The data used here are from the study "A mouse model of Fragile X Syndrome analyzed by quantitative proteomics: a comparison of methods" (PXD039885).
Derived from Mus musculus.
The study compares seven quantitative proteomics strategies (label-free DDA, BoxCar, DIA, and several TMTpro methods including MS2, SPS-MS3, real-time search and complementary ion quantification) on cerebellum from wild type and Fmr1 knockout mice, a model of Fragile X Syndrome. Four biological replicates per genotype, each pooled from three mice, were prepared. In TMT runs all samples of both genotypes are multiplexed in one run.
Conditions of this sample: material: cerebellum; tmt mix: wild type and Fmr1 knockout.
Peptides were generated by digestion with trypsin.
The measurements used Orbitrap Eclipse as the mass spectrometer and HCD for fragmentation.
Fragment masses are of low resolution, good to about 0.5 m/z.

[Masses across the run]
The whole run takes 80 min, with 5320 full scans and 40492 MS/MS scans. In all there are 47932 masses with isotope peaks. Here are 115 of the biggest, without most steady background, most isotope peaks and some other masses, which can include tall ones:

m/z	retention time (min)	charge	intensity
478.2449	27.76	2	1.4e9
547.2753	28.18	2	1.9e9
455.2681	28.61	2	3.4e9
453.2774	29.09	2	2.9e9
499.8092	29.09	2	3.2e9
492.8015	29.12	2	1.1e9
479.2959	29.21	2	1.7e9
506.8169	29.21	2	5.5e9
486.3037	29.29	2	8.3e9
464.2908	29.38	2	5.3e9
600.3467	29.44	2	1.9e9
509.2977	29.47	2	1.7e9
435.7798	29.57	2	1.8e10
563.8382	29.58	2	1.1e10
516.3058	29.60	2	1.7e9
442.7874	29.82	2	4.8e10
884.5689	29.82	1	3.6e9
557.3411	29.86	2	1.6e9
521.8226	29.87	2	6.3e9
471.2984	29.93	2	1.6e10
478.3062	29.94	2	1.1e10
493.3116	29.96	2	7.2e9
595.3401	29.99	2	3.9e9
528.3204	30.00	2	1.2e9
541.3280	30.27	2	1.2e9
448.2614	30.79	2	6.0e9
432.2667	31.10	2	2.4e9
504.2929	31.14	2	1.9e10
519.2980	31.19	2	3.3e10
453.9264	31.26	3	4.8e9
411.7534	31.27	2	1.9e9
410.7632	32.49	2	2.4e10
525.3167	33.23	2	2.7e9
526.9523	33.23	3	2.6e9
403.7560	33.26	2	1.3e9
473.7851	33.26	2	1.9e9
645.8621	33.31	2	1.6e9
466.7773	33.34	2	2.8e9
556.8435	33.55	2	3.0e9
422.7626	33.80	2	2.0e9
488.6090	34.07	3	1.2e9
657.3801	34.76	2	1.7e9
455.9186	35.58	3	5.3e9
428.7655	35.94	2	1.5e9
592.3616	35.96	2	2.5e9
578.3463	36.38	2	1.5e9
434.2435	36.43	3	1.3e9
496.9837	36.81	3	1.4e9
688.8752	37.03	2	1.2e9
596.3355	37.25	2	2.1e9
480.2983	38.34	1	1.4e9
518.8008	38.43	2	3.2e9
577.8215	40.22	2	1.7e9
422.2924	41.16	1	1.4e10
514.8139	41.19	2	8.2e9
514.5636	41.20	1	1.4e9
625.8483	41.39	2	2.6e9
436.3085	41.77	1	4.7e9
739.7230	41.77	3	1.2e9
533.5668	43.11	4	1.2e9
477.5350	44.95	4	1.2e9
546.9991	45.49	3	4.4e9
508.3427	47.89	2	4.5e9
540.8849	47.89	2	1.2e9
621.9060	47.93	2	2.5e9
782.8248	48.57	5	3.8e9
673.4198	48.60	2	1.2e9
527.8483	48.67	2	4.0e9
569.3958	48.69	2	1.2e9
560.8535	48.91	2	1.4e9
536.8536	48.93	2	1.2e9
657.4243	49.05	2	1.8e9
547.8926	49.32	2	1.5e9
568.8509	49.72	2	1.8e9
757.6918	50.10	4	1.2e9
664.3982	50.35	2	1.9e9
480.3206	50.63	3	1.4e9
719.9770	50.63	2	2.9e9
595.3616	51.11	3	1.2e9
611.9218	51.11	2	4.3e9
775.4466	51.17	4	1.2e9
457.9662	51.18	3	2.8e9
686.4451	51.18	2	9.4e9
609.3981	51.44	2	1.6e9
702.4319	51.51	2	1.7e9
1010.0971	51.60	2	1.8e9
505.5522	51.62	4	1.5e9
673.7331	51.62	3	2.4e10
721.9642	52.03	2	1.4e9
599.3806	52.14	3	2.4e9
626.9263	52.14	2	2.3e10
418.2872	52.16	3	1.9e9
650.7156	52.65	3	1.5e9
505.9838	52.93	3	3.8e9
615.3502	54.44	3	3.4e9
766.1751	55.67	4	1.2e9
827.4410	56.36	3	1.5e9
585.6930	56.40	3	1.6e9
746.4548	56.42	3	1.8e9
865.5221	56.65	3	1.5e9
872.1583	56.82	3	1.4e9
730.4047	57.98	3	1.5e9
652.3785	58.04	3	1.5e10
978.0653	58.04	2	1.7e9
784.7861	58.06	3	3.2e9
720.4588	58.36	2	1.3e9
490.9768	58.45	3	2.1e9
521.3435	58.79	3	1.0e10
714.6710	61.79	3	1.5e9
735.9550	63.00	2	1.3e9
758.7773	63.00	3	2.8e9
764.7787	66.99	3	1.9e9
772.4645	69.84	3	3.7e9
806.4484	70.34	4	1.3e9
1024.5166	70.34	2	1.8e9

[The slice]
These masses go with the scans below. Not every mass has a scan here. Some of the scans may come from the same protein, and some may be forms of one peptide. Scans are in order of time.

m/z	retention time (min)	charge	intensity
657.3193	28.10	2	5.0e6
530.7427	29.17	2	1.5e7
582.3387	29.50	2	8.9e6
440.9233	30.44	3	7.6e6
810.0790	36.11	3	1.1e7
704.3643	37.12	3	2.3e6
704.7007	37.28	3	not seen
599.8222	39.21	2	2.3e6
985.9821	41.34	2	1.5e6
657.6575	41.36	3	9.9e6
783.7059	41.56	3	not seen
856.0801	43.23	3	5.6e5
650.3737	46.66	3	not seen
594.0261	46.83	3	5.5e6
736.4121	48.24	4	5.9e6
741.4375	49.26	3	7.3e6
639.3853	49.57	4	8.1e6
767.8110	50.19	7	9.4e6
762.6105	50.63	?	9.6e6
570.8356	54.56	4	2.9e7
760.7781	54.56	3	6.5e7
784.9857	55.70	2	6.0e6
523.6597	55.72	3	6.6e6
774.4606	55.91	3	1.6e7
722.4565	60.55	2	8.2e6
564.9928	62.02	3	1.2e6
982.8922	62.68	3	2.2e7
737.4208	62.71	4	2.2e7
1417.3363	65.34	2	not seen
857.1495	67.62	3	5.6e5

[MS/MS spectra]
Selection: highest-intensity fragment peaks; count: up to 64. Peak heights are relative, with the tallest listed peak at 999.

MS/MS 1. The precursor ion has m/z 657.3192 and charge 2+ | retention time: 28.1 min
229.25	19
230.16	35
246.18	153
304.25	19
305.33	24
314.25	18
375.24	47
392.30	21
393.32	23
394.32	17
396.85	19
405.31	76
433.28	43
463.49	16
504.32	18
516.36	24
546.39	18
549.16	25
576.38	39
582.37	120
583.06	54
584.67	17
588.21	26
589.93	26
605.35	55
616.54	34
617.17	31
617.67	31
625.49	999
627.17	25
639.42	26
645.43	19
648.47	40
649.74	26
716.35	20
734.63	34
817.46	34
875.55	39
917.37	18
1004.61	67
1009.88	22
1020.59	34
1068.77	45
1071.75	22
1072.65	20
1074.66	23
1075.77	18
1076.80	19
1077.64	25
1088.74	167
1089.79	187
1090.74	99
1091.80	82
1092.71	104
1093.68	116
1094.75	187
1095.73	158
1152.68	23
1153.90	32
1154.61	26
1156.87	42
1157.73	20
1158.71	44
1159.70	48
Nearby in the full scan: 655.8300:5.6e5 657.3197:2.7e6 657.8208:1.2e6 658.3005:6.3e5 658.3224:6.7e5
Identified fragments: 246.18 -> y2 +AR; 375.24 -> y3 +E; 605.35 -> y5 +TE; 433.28 -> b1 +(+304.21)-Q; 588.21 -> y5-NH3; 716.35 -> y6-H2O; 405.31 -> a1; 648.47 -> p-H2O²⁺
Shortlist:
  (+304.21)-QM(+15.99)ETEEAR (probable, 90%)
Protein: Janus kinase and microtubule-interacting protein 3 (Jakmip3, Q5DTN8)

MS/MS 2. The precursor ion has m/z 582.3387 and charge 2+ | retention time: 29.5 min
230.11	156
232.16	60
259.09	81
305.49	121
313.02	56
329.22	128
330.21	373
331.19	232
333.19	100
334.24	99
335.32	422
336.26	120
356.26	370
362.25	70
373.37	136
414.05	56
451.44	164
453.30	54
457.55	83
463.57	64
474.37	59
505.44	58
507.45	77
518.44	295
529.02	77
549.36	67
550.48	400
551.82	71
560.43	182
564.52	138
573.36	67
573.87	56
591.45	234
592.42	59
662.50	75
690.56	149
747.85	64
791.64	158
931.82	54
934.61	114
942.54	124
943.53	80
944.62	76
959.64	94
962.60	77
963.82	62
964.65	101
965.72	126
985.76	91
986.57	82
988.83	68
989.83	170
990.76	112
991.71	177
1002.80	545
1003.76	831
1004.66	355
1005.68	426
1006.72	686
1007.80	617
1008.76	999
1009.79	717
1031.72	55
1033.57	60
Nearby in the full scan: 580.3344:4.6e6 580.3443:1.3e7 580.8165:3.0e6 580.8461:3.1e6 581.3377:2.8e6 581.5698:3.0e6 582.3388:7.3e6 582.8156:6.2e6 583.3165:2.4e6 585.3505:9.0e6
Identified fragments: 373.37 -> y3 +PTR; 474.37 -> y4 +T; 362.25 -> b1 +(+304.21)-G; 591.45 -> b3 +TQ; 690.56 -> b4 +V; 791.64 -> b5 +T; 989.83 -> b7 +PT; 662.50 -> a4; 592.42 -> b3 M+1; 990.76 -> b7 M+1
Shortlist:
  (+304.21)-GTQVTPTR (probable, 90%)
Protein: XK-related protein 6 (Xkr6, E9Q6C8)

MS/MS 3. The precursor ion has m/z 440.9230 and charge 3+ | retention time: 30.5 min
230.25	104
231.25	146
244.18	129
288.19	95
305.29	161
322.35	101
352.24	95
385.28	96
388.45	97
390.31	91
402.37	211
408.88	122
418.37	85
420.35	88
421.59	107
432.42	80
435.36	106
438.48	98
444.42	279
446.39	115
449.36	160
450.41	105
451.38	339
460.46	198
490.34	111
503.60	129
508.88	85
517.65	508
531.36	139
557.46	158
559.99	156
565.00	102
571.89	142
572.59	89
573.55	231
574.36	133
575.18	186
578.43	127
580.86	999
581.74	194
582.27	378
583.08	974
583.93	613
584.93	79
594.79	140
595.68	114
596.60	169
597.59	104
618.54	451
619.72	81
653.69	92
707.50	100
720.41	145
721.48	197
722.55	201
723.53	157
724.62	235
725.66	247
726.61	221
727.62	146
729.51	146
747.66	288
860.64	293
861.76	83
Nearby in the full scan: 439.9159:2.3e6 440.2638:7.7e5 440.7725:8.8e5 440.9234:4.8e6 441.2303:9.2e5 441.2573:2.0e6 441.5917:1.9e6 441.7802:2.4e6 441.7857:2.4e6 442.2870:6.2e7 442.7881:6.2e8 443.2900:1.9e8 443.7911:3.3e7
Identified fragments: 402.37 -> y3 +NLR; 531.36 -> y4 +E; 618.54 -> y5 +S; 747.66 -> y6 +E; 860.64 -> y7 +I; 460.46 -> b5²⁺; 517.65 -> b6²⁺ +N; 451.38 -> b5-H2O²⁺; 288.19 -> y2 or b2²⁺; 435.36 -> p-H2O³⁺; 619.72 -> y5 M+1; 861.76 -> y7 M+1
Shortlist:
  (+304.21)-RIESENLR (secure, 99%)
Protein: Microtubule-associated protein 9 (Map9, Q3TRR0)

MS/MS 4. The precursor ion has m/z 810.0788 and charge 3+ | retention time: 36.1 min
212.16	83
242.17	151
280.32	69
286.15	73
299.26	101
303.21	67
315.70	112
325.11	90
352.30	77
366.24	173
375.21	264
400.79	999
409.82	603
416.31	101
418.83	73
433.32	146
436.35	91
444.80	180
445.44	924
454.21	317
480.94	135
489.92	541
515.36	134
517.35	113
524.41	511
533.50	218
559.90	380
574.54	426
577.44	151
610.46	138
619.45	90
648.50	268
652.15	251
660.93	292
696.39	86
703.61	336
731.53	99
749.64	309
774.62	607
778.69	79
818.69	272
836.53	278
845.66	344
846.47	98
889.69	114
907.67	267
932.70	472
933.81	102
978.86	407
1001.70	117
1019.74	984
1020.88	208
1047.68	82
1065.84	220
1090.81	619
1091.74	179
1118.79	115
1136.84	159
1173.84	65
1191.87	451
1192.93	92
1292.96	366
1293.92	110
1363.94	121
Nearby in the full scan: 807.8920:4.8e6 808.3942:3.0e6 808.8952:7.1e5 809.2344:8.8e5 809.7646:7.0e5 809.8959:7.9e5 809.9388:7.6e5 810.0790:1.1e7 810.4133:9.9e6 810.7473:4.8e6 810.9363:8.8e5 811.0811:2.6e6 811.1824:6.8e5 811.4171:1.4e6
Identified fragments: 303.21 -> y2 +QR; 574.54 -> y5 +GTL; 703.61 -> y6 +E; 352.30 -> y6²⁺; 774.62 -> y7 +A; 845.66 -> y8 +A; 932.70 -> y9 +S; 1019.74 -> y10 +S; 1090.81 -> y11 +A; 1191.87 -> y12 +T; 1292.96 -> y13 +T; 1363.94 -> y14 +A; 577.44 -> b3 +(+304.21)-QGS; 648.50 -> b4 +A; 325.11 -> b4²⁺; 749.64 -> b5 +T; 836.53 -> b6 +S; 418.83 -> b6²⁺; 907.67 -> b7 +A; 978.86 -> b8 +A; 489.92 -> b8²⁺; 1065.84 -> b9 +S; 533.50 -> b9²⁺; 1136.84 -> b10 +A; 619.45 -> b11²⁺ +T; 1001.70 -> y10-H2O; 1173.84 -> y12-H2O; 731.53 -> b5-H2O; 818.69 -> b6-H2O; 889.69 -> b7-H2O; 1047.68 -> b9-H2O; 1118.79 -> b10-H2O or b22-H2O²⁺; 846.47 -> y8 M+1; 933.81 -> y9 M+1; 1020.88 -> y10 M+1; 1091.74 -> y11 M+1; 1192.93 -> y12 M+1; 1293.92 -> y13 M+1
Shortlist:
  (+304.21)-QGSATSAASATTASSAAEGTLQR (secure, 99%)
Protein: Dual specificity protein phosphatase 15 (Dusp15, Q8R4V2)

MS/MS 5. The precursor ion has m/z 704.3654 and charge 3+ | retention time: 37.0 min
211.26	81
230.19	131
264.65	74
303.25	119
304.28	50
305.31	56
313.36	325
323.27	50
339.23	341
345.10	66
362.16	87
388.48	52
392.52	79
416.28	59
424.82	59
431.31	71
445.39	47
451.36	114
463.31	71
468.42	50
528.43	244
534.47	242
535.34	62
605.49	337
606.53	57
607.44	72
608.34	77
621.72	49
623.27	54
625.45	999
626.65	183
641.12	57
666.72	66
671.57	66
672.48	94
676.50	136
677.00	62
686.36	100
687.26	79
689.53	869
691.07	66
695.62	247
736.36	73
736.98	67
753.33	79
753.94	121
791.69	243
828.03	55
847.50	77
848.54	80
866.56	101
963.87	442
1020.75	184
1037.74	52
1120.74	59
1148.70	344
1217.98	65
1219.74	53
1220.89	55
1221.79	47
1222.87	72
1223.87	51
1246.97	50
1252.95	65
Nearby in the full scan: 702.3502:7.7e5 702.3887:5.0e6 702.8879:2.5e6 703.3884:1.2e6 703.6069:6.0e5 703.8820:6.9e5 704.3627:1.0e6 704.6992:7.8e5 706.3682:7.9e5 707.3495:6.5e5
Identified fragments: 303.25 -> y3 +AGR; 431.31 -> y5 +GA; 528.43 -> y6 +P; 625.45 -> y7 +P; 313.36 -> y7²⁺; 866.56 -> y9 +LQ; 753.94 -> y16²⁺; 392.52 -> b1 +(+304.21)-S; 463.31 -> b2 +A; 534.47 -> b3 +A; 605.49 -> b4 +A; 676.50 -> b5 +A; 791.69 -> b6 +D; 848.54 -> b7 +G; 1020.75 -> b9 +GD; 1148.70 -> b10 +Q; 607.44 -> y7-H2O; 445.39 -> b2-H2O; 535.34 -> b3 M+1; 606.53 -> b4 M+1
Shortlist:
  (+304.21)-SAAAADGGDQPLQPPGAAGR (secure, 99%)
Protein: XK-related protein 6 (Xkr6, E9Q6C8)

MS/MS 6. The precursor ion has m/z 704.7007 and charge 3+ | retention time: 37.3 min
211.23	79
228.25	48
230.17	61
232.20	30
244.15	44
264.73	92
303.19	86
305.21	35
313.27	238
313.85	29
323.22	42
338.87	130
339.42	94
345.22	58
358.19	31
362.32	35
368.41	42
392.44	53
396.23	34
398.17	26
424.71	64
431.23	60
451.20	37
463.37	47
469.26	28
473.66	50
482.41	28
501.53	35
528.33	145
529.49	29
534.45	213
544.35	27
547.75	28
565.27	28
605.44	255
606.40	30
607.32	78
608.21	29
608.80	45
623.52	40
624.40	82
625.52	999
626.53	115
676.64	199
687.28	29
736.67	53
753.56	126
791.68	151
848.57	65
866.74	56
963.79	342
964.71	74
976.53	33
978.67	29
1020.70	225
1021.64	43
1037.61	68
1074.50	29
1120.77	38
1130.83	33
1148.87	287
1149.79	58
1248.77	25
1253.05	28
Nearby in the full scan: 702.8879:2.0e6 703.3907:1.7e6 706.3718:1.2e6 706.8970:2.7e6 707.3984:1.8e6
Identified fragments: 232.20 -> y2 +GR; 303.19 -> y3 +A; 528.33 -> y6 +PGA; 264.73 -> y6²⁺; 625.52 -> y7 +P; 313.27 -> y7²⁺; 753.56 -> y8 +Q; 866.74 -> y9 +L; 963.79 -> y10 +P; 482.41 -> y10²⁺; 392.44 -> b1 +(+304.21)-S; 463.37 -> b2 +A; 534.45 -> b3 +A; 605.44 -> b4 +A; 676.64 -> b5 +A; 338.87 -> b5²⁺; 791.68 -> b6 +D; 848.57 -> b7 +G; 1020.70 -> b9 +GD; 1148.87 -> b10 +Q; 529.49 -> y6 M+1; 606.40 -> b4 M+1; 626.53 -> y7 M+1; 964.71 -> y10 M+1; 1021.64 -> b9 M+1; 1149.79 -> b10 M+1
Shortlist:
  (+304.21)-SAAAADGGDQPLQPPGAAGR picked at isotope +1 (secure, 99%)
Protein: XK-related protein 6 (Xkr6, E9Q6C8)

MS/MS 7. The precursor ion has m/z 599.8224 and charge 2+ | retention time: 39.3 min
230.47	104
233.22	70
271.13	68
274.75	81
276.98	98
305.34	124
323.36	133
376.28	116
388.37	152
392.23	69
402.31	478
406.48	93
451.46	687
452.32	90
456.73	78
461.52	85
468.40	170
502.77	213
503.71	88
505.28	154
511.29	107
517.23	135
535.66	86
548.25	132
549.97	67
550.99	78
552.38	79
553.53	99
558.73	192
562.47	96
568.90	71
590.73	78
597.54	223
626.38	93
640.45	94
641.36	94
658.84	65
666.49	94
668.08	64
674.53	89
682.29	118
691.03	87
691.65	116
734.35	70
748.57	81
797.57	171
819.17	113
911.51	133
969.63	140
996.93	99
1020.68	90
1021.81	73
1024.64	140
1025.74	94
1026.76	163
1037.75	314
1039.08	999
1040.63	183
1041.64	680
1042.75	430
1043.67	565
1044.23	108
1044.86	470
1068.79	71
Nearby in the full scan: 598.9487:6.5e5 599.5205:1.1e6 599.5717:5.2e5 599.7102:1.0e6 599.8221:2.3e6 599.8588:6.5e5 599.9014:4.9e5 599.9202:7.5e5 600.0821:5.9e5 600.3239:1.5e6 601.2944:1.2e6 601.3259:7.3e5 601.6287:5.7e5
Identified fragments: 402.31 -> y3 +NIR; 517.23 -> y4 +D; 406.48 -> b1 +(+304.21)-T; 553.53 -> b2 +F; 682.29 -> b3 +E; 797.57 -> b4 +D; 911.51 -> b5 +N; 1024.64 -> b6 +I; 271.13 -> y2-NH3; 590.73 -> p-H2O²⁺; 1025.74 -> b6 M+1
Shortlist:
  (+304.21)-TFEDNIR (probable, 90%)
Protein: Crooked neck-like protein 1 (Crnkl1, P63154)

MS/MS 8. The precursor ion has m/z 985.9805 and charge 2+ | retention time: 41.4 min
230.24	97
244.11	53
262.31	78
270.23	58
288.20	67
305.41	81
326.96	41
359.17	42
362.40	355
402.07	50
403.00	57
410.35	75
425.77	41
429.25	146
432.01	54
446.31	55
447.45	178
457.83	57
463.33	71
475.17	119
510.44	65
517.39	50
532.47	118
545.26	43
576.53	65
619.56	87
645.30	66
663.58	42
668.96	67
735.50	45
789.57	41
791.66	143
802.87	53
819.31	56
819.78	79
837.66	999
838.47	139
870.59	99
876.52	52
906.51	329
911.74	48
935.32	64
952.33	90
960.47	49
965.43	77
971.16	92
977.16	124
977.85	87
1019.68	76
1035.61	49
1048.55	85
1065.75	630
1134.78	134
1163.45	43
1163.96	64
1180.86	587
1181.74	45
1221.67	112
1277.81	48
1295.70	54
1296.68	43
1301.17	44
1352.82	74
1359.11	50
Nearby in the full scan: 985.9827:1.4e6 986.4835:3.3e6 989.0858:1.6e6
Identified fragments: 262.31 -> y2 +SR; 463.33 -> y4 +NS; 576.53 -> y5 +L; 663.58 -> y6 +S; 837.66 -> y8 +SS; 952.33 -> y9 +D; 1065.75 -> y10 +L; 1180.86 -> y11 +D; 1295.70 -> y12 +D; 1352.82 -> y13 +G; 362.40 -> b1 +(+304.21)-G; 532.47 -> b3 +LG; 619.56 -> b4 +S; 791.66 -> b6 +GD; 906.51 -> b7 +D; 1019.68 -> b8 +L; 1134.78 -> b9 +D; 1221.67 -> b10 +S; 446.31 -> y4-NH3; 1048.55 -> y10-NH3; 1277.81 -> y12-H2O; 447.45 -> a2; 977.16 -> p-H2O²⁺; 838.47 -> y8 M+1; 1181.74 -> y11 M+1; 1296.68 -> y12 M+1
Shortlist:
  (+304.21)-GLGSGDDLDSSSLNSSR (secure, 99%)
Protein: E3 ubiquitin-protein ligase RNF34 (Rnf34, Q99KR6)

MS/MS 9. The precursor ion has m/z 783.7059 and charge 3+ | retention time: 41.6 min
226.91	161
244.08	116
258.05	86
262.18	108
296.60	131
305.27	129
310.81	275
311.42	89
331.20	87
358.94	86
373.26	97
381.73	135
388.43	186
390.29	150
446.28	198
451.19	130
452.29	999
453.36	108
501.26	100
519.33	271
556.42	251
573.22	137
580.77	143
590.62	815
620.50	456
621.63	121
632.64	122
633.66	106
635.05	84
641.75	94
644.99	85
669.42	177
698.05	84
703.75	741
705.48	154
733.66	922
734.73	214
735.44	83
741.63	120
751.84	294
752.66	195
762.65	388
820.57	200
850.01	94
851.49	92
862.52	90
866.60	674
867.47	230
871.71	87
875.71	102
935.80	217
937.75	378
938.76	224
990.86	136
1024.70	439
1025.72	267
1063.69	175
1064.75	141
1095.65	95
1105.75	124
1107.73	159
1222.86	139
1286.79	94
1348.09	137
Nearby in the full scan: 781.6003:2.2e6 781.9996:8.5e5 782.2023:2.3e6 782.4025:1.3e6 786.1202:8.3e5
Identified fragments: 262.18 -> y2 +SR; 390.29 -> y3 +Q; 519.33 -> y4 +E; 590.62 -> y5 +A; 703.75 -> y6 +L; 866.60 -> y7 +Y; 937.75 -> y8 +A; 1024.70 -> y9 +S; 1286.79 -> y11 +DM(+15.99); 452.29 -> b1 +(+304.21)-M(+15.99); 620.50 -> b3 +PA; 733.66 -> b4 +I; 820.57 -> b5 +S; 935.80 -> b6 +D; 1063.69 -> b7 +Q; 373.26 -> y3-NH3; 698.05 -> b10-H2O²⁺; 871.71 -> b13-H2O²⁺; 453.36 -> b1 M+1; 621.63 -> b3 M+1; 734.73 -> b4 M+1; 867.47 -> y7 M+1; 938.76 -> y8 M+1; 1025.72 -> y9 M+1; 1064.75 -> b7 M+1
Shortlist:
  (+304.21)-M(+15.99)PAISDQDM(+15.99)SAYLAEQSR (secure, 99%)
Protein: Plexin-A1 (Plxna1, P70206)

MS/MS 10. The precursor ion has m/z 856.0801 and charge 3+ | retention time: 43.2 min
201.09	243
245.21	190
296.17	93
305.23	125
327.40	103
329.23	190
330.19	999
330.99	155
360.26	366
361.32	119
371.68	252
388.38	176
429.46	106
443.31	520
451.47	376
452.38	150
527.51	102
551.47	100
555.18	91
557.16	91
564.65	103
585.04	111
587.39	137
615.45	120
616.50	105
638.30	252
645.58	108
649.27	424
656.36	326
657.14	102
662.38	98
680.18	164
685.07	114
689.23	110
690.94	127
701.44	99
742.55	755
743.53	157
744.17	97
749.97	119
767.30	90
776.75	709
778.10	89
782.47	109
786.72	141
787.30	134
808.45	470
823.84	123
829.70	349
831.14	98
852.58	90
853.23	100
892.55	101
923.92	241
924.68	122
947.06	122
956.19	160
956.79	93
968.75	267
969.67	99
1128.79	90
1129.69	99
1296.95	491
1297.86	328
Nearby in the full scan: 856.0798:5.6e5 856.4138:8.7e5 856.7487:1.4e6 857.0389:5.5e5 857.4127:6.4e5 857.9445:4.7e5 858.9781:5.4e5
Identified fragments: 451.47 -> y1 +K(+304.21); 645.58 -> y3 +GH; 742.55 -> y4 +P; 968.75 -> y6 +PE; 1128.79 -> y7 +C(+57.02); 1296.95 -> y9 +PA; 649.27 -> y9²⁺; 776.75 -> y12²⁺ +PSA; 956.19 -> y15²⁺ +PM(+15.99)D; 201.09 -> b2 +(+42.01)-SA; 330.19 -> b3 +E; 443.31 -> b4 +L; 656.36 -> b6 +NV; 557.16 -> b10²⁺ or b5; 452.38 -> y1 M+1; 743.53 -> y4 M+1; 969.67 -> y6 M+1; 1297.86 -> y9 M+1
Shortlist:
  (+42.01)-SAELNVPM(+15.99)DPSAPAC(+57.02)PEPGHK(+304.21) (secure, 99%)
Protein: Protein orai-2 (Orai2, Q8BH10)

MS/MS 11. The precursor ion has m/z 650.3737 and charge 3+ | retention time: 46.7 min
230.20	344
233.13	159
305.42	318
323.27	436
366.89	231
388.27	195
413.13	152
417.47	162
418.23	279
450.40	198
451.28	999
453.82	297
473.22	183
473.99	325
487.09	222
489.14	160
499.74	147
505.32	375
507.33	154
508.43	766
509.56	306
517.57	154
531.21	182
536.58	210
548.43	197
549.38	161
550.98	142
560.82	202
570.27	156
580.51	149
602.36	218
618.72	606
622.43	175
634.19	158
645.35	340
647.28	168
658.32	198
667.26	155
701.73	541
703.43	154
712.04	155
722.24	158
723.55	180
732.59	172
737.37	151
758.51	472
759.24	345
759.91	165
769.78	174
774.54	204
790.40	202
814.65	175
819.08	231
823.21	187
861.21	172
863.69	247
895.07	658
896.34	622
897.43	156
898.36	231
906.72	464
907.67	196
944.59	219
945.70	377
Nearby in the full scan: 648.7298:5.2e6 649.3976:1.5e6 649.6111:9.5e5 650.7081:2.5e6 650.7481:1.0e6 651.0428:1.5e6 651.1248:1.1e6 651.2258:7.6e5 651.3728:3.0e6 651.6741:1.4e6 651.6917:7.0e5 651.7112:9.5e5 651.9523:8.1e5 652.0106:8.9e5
Identified fragments: 451.28 -> y1 +K(+304.21); 508.43 -> y2 +G; 645.35 -> y3 +H; 323.27 -> y3²⁺; 732.59 -> y4 +S; 366.89 -> y4²⁺; 906.72 -> y6 +SS; 453.82 -> y6²⁺; 418.23 -> b1 +(+304.21)-L; 505.32 -> b2 +S; 602.36 -> b3 +P; 758.51 -> b5 +VG; 944.59 -> b6 +W; 509.56 -> y2 M+1; 907.67 -> y6 M+1
Shortlist:
  (+304.21)-LSPVGWVSSSHGK(+304.21) (secure, 99%)
Protein: Cdc42 effector protein 1 (Cdc42ep1, Q91W92)

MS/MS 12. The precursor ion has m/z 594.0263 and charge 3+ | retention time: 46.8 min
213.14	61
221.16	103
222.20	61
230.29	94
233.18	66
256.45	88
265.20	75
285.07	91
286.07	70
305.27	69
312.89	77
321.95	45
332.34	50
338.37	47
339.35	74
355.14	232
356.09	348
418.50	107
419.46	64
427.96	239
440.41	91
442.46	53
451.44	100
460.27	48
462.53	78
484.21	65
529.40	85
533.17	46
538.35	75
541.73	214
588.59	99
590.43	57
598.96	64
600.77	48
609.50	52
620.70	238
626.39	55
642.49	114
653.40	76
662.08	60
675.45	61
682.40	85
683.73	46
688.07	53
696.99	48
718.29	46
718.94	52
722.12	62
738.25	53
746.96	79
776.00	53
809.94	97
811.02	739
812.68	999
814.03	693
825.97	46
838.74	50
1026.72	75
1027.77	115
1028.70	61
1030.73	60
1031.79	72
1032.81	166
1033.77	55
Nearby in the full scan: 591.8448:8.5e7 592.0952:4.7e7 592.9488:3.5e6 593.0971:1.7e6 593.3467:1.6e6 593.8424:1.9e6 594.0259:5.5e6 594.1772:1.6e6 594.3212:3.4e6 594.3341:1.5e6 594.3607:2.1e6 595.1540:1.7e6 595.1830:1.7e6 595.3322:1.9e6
Identified fragments: no assignments
Shortlist: none found

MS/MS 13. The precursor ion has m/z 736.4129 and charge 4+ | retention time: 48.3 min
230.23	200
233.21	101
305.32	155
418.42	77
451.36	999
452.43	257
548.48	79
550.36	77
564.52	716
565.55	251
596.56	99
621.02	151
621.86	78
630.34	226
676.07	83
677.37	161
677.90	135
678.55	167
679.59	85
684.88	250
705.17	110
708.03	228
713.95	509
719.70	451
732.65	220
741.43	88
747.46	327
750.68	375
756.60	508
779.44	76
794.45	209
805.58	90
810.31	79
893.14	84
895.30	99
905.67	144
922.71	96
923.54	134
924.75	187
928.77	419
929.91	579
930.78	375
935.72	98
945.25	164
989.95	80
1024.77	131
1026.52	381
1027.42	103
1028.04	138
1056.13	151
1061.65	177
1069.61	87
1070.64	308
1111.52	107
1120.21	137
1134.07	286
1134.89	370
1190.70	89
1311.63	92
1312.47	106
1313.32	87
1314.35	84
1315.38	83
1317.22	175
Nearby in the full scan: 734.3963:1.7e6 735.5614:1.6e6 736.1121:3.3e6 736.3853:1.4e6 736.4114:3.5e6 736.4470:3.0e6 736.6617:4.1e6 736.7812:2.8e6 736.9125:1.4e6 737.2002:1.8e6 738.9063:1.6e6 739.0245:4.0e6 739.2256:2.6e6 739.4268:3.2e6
Identified fragments: 451.36 -> y1 +K(+304.21); 564.52 -> y2 +L; 677.37 -> y3 +L; 805.58 -> y4 +Q; 989.95 -> y6 +IA; 1056.13 -> y16²⁺; 719.70 -> b4; 756.60 -> b11²⁺; 1069.61 -> b17²⁺; 1134.07 -> b18²⁺ +Q; 747.46 -> b11-H2O²⁺; 452.43 -> y1 M+1; 565.55 -> y2 M+1
Shortlist:
  (+304.21)-RNGSLLDC(+57.02)PPPEDPTIAQLLK(+304.21) (secure, 98%)
Protein: Phosphoinositide 3-kinase regulatory subunit 4 (Pik3r4, Q8VD65)

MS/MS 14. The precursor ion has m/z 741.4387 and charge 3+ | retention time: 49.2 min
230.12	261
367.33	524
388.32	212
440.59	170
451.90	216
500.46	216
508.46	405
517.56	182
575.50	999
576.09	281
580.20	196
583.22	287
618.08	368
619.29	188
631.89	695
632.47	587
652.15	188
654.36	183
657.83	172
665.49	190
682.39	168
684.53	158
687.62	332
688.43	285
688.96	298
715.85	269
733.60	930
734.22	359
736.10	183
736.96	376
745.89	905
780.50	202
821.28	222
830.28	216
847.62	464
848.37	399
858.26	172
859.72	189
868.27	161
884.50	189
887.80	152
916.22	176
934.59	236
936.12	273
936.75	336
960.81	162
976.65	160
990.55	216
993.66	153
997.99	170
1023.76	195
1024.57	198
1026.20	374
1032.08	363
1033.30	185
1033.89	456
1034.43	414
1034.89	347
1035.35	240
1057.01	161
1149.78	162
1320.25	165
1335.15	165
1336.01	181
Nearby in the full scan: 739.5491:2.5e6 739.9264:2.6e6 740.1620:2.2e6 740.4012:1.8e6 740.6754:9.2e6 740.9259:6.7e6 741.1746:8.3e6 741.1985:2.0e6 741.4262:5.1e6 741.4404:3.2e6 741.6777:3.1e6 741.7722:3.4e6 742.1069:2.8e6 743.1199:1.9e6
Identified fragments: no assignments
Shortlist: unidentified

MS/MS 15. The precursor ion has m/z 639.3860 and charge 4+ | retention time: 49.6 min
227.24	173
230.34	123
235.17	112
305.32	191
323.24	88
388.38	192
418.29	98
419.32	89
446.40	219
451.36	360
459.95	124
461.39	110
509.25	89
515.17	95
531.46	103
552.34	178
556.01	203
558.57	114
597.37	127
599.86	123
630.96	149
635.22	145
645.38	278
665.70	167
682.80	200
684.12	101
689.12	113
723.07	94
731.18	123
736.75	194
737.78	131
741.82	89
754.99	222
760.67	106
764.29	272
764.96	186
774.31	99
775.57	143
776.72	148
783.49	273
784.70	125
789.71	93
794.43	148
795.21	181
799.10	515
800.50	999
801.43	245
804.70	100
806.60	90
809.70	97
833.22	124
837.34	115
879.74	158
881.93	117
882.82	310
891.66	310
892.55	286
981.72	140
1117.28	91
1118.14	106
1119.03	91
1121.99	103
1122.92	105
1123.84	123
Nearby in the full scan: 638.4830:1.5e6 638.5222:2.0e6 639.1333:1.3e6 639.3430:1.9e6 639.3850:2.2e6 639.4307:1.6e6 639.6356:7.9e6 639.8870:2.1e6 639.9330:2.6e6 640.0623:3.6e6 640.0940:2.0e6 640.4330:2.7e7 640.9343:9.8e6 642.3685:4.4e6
Identified fragments: 451.36 -> y1 +K(+304.21); 552.34 -> y2 +T; 665.70 -> y3 +L; 794.43 -> y4 +E; 891.66 -> y5 +P; 515.17 -> y6²⁺ +H; 731.18 -> y7²⁺ +K(+304.21); 837.34 -> y9²⁺ +VI; 597.37 -> b2 +(+304.21)-YE; 783.49 -> b3 +W; 882.82 -> b4 +V; 981.72 -> b5 +V; 764.29 -> b7²⁺ +IK(+304.21); 635.22 -> p-H2O⁴⁺
Shortlist:
  (+304.21)-YEWVVIK(+304.21)HPELTK(+304.21) (secure, 99%)
Protein: TBC1 domain family member 24 (Tbc1d24, Q3UUG6)

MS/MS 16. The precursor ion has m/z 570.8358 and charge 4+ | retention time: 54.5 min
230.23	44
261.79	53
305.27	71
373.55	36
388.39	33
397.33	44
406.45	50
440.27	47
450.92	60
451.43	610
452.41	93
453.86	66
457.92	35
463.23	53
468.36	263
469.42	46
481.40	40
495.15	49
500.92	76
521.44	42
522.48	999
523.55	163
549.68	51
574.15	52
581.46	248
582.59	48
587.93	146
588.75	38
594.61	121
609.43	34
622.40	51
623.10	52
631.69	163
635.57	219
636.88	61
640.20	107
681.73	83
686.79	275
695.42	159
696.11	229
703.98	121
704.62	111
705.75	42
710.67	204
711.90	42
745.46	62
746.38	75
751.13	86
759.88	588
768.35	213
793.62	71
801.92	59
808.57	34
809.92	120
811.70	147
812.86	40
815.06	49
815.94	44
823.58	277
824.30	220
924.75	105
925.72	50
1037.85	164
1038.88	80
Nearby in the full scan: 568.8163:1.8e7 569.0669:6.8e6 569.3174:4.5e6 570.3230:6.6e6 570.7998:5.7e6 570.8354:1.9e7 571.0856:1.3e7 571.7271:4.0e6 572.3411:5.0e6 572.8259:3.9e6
Identified fragments: 451.43 -> y1 +K(+304.21); 522.48 -> y2 +A; 261.79 -> y2²⁺; 635.57 -> y3 +L; 468.36 -> b1 +(+304.21)-Y; 581.46 -> b2 +L; 710.67 -> b3 +E; 811.70 -> b4 +T; 924.75 -> b5 +L; 1037.85 -> b6 +L; 587.93 -> b7²⁺ +H; 631.69 -> b8²⁺ +S; 695.42 -> b9²⁺ +Q; 759.88 -> b10²⁺ +Q; 823.58 -> b11²⁺ +Q; 793.62 -> b4-H2O; 452.41 -> y1 M+1; 469.42 -> b1 M+1; 523.55 -> y2 M+1; 582.59 -> b2 M+1; 812.86 -> b4 M+1; 925.72 -> b5 M+1; 1038.88 -> b6 M+1
Shortlist:
  (+304.21)-YLETLLHSQQQLAK(+304.21) (secure, 99%)
Protein: Sorting nexin-1 (Snx1, Q9WV80)

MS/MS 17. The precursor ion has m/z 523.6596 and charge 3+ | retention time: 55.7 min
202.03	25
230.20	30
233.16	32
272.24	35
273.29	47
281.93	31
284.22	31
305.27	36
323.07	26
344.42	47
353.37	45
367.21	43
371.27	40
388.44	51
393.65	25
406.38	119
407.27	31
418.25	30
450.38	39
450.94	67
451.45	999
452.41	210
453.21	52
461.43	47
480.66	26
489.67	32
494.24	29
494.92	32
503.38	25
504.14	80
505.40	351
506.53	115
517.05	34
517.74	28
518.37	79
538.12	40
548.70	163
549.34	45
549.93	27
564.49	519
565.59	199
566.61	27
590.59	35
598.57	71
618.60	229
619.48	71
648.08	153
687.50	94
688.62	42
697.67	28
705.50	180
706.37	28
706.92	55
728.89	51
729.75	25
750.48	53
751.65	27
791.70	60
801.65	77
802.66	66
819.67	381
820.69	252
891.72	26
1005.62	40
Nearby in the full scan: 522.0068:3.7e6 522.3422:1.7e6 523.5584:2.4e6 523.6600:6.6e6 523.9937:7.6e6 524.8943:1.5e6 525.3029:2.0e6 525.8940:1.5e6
Identified fragments: 451.45 -> y1 +K(+304.21); 564.49 -> y2 +I; 750.48 -> y3 +W; 406.38 -> b1 +(+304.21)-T; 505.40 -> b2 +V; 618.60 -> b3 +I; 705.50 -> b4 +S; 819.67 -> b5 +N; 1005.62 -> b6 +W; 687.50 -> b4-H2O; 590.59 -> a3; 407.27 -> b1 M+1; 452.41 -> y1 M+1; 506.53 -> b2 M+1; 565.59 -> y2 M+1; 619.48 -> b3 M+1; 688.62 -> b4-H2O M+1; 706.37 -> b4 M+1; 751.65 -> y3 M+1; 820.69 -> b5 M+1
Shortlist:
  (+304.21)-TVISNWIK(+304.21) (secure, 99%)
Protein: Crooked neck-like protein 1 (Crnkl1, P63154)

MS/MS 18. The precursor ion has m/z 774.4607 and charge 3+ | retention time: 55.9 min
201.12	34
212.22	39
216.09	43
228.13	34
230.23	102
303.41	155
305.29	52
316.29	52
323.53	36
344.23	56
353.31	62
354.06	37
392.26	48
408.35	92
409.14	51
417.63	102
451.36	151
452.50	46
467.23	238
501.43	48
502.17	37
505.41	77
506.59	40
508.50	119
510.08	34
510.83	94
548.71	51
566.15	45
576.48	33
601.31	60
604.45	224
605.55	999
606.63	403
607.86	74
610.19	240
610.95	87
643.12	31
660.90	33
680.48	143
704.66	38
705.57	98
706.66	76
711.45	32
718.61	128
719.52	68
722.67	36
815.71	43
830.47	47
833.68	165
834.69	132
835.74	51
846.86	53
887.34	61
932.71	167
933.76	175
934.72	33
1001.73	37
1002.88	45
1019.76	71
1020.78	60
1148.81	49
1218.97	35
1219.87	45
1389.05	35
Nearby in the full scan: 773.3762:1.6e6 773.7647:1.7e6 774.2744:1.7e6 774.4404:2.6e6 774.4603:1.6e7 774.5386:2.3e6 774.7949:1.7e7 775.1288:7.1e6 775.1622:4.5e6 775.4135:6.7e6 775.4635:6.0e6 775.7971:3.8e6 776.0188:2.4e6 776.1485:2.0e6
Identified fragments: 451.36 -> y1 +K(+304.21); 508.50 -> y2 +G; 605.55 -> y3 +P; 303.41 -> y3²⁺; 718.61 -> y4 +L; 1002.88 -> y7 +GVQ; 392.26 -> b1 +(+304.21)-S; 505.41 -> b2 +L; 604.45 -> b3 +V; 705.57 -> b4 +T; 833.68 -> b5 +Q; 417.63 -> b5²⁺; 932.71 -> b6 +V; 1019.76 -> b7 +S; 1218.97 -> b9 +QA; 610.19 -> b9²⁺; 815.71 -> b5-H2O; 1001.73 -> b7-H2O; 576.48 -> a3; 452.50 -> y1 M+1; 606.63 -> y3 M+1; 719.52 -> y4 M+1
Shortlist:
  (+304.21)-SLVTQVSQATGVQLPGK(+304.21) (secure, 99%)
Protein: E1A-binding protein p400 (Ep400, Q8CHI8)

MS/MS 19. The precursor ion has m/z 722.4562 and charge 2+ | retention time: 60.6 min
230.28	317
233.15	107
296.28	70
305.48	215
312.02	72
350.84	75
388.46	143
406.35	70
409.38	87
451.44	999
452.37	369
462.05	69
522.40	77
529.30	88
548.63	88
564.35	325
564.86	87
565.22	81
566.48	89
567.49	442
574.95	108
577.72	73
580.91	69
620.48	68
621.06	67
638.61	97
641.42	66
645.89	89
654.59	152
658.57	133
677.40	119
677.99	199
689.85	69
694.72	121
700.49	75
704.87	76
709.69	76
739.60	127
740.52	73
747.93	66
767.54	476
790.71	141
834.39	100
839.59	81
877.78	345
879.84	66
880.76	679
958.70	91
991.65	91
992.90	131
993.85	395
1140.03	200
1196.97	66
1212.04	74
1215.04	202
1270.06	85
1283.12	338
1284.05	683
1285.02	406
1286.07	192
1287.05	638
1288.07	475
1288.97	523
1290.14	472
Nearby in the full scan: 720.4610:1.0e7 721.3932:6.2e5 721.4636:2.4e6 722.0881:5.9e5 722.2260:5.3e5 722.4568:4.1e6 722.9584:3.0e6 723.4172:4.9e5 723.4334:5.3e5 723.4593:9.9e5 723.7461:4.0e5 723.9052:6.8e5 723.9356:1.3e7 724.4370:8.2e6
Identified fragments: 451.44 -> y1 +K(+304.21); 564.35 -> y2 +L; 790.71 -> y4 +LL; 877.78 -> y5 +S; 992.90 -> y6 +D; 567.49 -> b2 +(+304.21)-FD; 654.59 -> b3 +S; 767.54 -> b4 +L; 880.76 -> b5 +L; 993.85 -> b6 +L; 739.60 -> a4
Shortlist:
  (+304.21)-FDSLLLK(+304.21) (secure, 99%)
Protein: Zinc finger CCCH-type with G patch domain-containing protein (Zgpat, Q8VDM1)

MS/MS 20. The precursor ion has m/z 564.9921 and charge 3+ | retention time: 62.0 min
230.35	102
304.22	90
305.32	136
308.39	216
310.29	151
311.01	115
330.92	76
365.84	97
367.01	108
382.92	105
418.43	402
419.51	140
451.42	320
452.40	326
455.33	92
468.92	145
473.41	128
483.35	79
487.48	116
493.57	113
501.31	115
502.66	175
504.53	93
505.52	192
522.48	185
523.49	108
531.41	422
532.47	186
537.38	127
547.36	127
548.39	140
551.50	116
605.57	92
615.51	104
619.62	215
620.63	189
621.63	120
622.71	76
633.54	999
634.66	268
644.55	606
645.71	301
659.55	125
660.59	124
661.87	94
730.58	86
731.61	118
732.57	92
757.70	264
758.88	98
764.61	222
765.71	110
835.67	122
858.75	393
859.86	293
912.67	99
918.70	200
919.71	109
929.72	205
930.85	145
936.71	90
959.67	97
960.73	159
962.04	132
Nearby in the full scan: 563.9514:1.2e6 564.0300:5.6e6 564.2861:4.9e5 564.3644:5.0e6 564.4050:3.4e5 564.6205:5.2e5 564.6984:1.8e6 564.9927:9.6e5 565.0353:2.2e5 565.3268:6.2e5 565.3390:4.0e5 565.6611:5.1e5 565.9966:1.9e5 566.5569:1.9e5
Identified fragments: 304.22 -> y2 +ER; 531.41 -> y4 +NL; 644.55 -> y5 +L; 757.70 -> y6 +I; 858.75 -> y7 +T; 929.72 -> y8 +A; 418.43 -> b1 +(+304.21)-L; 505.52 -> b2 +S; 633.54 -> b3 +Q; 764.61 -> b4 +M; 835.67 -> b5 +A; 936.71 -> b6 +T; 468.92 -> b6²⁺; 487.48 -> b2-H2O; 615.51 -> b3-H2O; 918.70 -> b6-H2O; 605.57 -> a3; 419.51 -> b1 M+1; 532.47 -> y4 M+1; 634.66 -> b3 M+1; 645.71 -> y5 M+1; 758.88 -> y6 M+1; 765.71 -> b4 M+1; 919.71 -> b6-H2O M+1; 930.85 -> y8 M+1
Shortlist:
  (+304.21)-LSQMATILNLER (secure, 99%)
Protein: Conserved oligomeric Golgi complex subunit 4 (Cog4, Q8R1U1)

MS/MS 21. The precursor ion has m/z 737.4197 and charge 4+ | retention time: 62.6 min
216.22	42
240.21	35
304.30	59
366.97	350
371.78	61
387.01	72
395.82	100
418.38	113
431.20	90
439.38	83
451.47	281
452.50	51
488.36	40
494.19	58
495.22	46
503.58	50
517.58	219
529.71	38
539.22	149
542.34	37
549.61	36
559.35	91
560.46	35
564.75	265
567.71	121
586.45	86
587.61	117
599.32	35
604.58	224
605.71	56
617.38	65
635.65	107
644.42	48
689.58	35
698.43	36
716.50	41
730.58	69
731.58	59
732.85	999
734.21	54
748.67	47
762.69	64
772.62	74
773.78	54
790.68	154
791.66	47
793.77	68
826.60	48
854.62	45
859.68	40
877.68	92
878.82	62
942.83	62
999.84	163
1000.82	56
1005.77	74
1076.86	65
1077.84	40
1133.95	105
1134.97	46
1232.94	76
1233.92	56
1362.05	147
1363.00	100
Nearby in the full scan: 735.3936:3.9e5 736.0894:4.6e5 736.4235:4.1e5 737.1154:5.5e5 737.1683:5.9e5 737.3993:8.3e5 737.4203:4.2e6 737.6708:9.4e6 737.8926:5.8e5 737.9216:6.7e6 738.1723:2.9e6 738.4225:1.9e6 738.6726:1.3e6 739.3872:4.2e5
Identified fragments: 451.47 -> y1 +K(+304.21); 564.75 -> y2 +I; 635.65 -> y3 +A; 366.97 -> y4²⁺ +P; 942.83 -> y6 +PI; 999.84 -> y7 +G; 793.77 -> y13²⁺; 418.38 -> b1 +(+304.21)-I; 517.58 -> b2 +V; 604.58 -> b3 +S; 790.68 -> b4 +W; 877.68 -> b5 +S; 439.38 -> b5²⁺; 1005.77 -> b6 +Q; 1076.86 -> b7 +A; 539.22 -> b7²⁺; 1133.95 -> b8 +G; 567.71 -> b8²⁺; 1232.94 -> b9 +V; 1362.05 -> b10 +E; 587.61 -> b3-NH3; 772.62 -> b4-H2O; 859.68 -> b5-H2O; 762.69 -> a4; 452.50 -> y1 M+1; 605.71 -> b3 M+1; 791.66 -> b4 M+1; 878.82 -> b5 M+1; 1000.82 -> y7 M+1; 1077.84 -> b7 M+1; 1134.97 -> b8 M+1; 1233.92 -> b9 M+1; 1363.00 -> b10 M+1
Shortlist:
  (+304.21)-IVSWSQAGVEPSVM(+15.99)GVGPIPAIK(+304.21) (secure, 99%)
Protein: Acetyl-CoA acetyltransferase, cytosolic (Acat2, Q8CAY6)

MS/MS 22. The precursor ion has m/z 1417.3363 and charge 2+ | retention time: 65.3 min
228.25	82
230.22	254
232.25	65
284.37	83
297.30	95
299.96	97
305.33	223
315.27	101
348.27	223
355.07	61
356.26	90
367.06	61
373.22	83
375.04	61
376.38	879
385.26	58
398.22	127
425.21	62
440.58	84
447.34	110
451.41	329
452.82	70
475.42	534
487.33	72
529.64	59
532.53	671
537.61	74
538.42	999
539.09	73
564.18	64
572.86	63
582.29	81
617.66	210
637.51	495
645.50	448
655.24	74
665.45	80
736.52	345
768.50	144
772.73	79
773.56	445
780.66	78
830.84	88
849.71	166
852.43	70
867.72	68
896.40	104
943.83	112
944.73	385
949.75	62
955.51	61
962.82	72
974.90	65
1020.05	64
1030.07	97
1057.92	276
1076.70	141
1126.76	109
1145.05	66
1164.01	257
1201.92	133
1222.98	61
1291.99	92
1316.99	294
Identified fragments: 451.41 -> y1 +K(+304.21); 538.42 -> y2 +S; 637.51 -> y3 +V; 736.52 -> y4 +V; 849.71 -> y5 +L; 962.82 -> y6 +L; 1076.70 -> y8 +GG; 1164.01 -> y9 +S; 1291.99 -> y10 +Q; 376.38 -> b1 +(+304.21)-A; 475.42 -> b2 +V; 532.53 -> b3 +G; 645.50 -> b4 +I; 773.56 -> b5 +Q; 830.84 -> b6 +G; 944.73 -> b7 +N; 1057.92 -> b8 +L; 1201.92 -> b10 +SG; 1316.99 -> b11 +D; 1126.76 -> b9-H2O; 348.27 -> a1; 447.34 -> a2; 617.66 -> a4
Shortlist:
  (+304.21)-AVGIQGNLSGDLLQSGGLLVVSK(+304.21) (secure, 99%)
Protein: Prostamide/prostaglandin F synthase (Prxl2b, Q9DB60)

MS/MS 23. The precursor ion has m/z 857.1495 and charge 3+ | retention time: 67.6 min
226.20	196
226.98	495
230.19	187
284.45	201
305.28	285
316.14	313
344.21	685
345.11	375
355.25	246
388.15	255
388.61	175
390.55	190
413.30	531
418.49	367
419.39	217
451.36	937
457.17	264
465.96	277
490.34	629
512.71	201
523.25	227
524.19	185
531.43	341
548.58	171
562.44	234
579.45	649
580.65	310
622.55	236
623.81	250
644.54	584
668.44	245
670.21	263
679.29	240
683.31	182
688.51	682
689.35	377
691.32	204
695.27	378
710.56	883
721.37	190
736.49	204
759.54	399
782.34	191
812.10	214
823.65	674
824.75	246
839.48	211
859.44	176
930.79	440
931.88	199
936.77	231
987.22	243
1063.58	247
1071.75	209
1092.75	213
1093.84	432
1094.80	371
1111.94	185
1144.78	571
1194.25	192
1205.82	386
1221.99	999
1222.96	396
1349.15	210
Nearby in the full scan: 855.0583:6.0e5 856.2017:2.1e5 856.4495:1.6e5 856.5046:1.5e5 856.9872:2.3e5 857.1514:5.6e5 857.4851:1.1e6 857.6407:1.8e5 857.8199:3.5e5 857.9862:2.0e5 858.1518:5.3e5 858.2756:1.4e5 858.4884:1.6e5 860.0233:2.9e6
Identified fragments: 451.36 -> y1 +K(+304.21); 226.20 -> y1²⁺; 579.45 -> y2 +Q; 710.56 -> y3 +M; 823.65 -> y4 +L; 936.77 -> y5 +I; 418.49 -> b1 +(+304.21)-I; 531.43 -> b2 +L; 644.54 -> b3 +I; 759.54 -> b4 +D; 1093.84 -> b7 +NGY; 1221.99 -> b8 +Q; 987.22 -> b14-H2O²⁺; 390.55 -> a1; 930.79 -> b13²⁺ or b6; 824.75 -> y4 M+1; 1094.80 -> b7 M+1; 1222.96 -> b8 M+1
Shortlist:
  (+304.21)-ILIDNGYQPEWILMQK(+304.21) (secure, 99%)
Protein: DnaJ homolog subfamily C member 28 (Dnajc28, Q8VCE1)

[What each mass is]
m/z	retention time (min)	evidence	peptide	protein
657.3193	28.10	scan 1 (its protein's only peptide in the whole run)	(+304.21)-QM(+15.99)ETEEAR	Jakmip3 (rests on one peptide)
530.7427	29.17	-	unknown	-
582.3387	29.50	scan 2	(+304.21)-GTQVTPTR	Xkr6
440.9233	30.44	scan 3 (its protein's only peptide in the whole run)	(+304.21)-RIESENLR	Map9 (rests on one peptide)
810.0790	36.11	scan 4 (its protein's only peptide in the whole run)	(+304.21)-QGSATSAASATTASSAAEGTLQR	Dusp15 (rests on one peptide)
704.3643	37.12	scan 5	(+304.21)-SAAAADGGDQPLQPPGAAGR	Xkr6
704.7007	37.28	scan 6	(+304.21)-SAAAADGGDQPLQPPGAAGR picked at isotope +1	Xkr6
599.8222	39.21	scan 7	(+304.21)-TFEDNIR	Crnkl1
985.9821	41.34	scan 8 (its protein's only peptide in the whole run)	(+304.21)-GLGSGDDLDSSSLNSSR	Rnf34 (rests on one peptide)
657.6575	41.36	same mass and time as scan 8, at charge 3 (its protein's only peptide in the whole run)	(+304.21)-GLGSGDDLDSSSLNSSR	Rnf34 (rests on one peptide)
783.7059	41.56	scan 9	(+304.21)-M(+15.99)PAISDQDM(+15.99)SAYLAEQSR	Plxna1
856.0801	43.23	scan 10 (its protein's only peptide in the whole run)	(+42.01)-SAELNVPM(+15.99)DPSAPAC(+57.02)PEPGHK(+304.21)	Orai2 (rests on one peptide)
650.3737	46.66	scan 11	(+304.21)-LSPVGWVSSSHGK(+304.21)	Cdc42ep1
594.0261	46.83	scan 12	unknown	-
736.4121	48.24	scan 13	(+304.21)-RNGSLLDC(+57.02)PPPEDPTIAQLLK(+304.21)	Pik3r4
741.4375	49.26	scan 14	unknown	-
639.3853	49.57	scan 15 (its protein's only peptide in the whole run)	(+304.21)-YEWVVIK(+304.21)HPELTK(+304.21)	Tbc1d24 (rests on one peptide)
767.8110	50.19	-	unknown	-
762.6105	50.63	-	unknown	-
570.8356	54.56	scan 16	(+304.21)-YLETLLHSQQQLAK(+304.21)	Snx1
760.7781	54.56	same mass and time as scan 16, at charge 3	(+304.21)-YLETLLHSQQQLAK(+304.21)	Snx1
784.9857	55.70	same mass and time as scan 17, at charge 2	(+304.21)-TVISNWIK(+304.21)	Crnkl1
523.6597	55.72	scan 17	(+304.21)-TVISNWIK(+304.21)	Crnkl1
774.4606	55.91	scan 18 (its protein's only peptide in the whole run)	(+304.21)-SLVTQVSQATGVQLPGK(+304.21)	Ep400 (rests on one peptide)
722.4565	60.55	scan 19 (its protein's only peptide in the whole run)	(+304.21)-FDSLLLK(+304.21)	Zgpat (rests on one peptide)
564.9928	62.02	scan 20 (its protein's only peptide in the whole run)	(+304.21)-LSQMATILNLER	Cog4 (rests on one peptide)
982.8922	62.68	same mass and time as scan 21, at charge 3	(+304.21)-IVSWSQAGVEPSVM(+15.99)GVGPIPAIK(+304.21)	Acat2
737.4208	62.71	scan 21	(+304.21)-IVSWSQAGVEPSVM(+15.99)GVGPIPAIK(+304.21)	Acat2
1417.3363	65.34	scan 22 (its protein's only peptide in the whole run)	(+304.21)-AVGIQGNLSGDLLQSGGLLVVSK(+304.21)	Prxl2b (rests on one peptide)
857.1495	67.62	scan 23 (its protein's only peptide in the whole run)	(+304.21)-ILIDNGYQPEWILMQK(+304.21)	Dnajc28 (rests on one peptide)

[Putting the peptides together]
- Scans 2, 5 and 6: 2 peptides of XK-related protein 6 (Xkr6, E9Q6C8). These scans cover residues 83-102 and 535-542 of its 638 residues.
- Scans 7 and 17: 2 peptides of Crooked neck-like protein 1 (Crnkl1, P63154). These scans cover residues 69-75 and 79-86 of its 690 residues.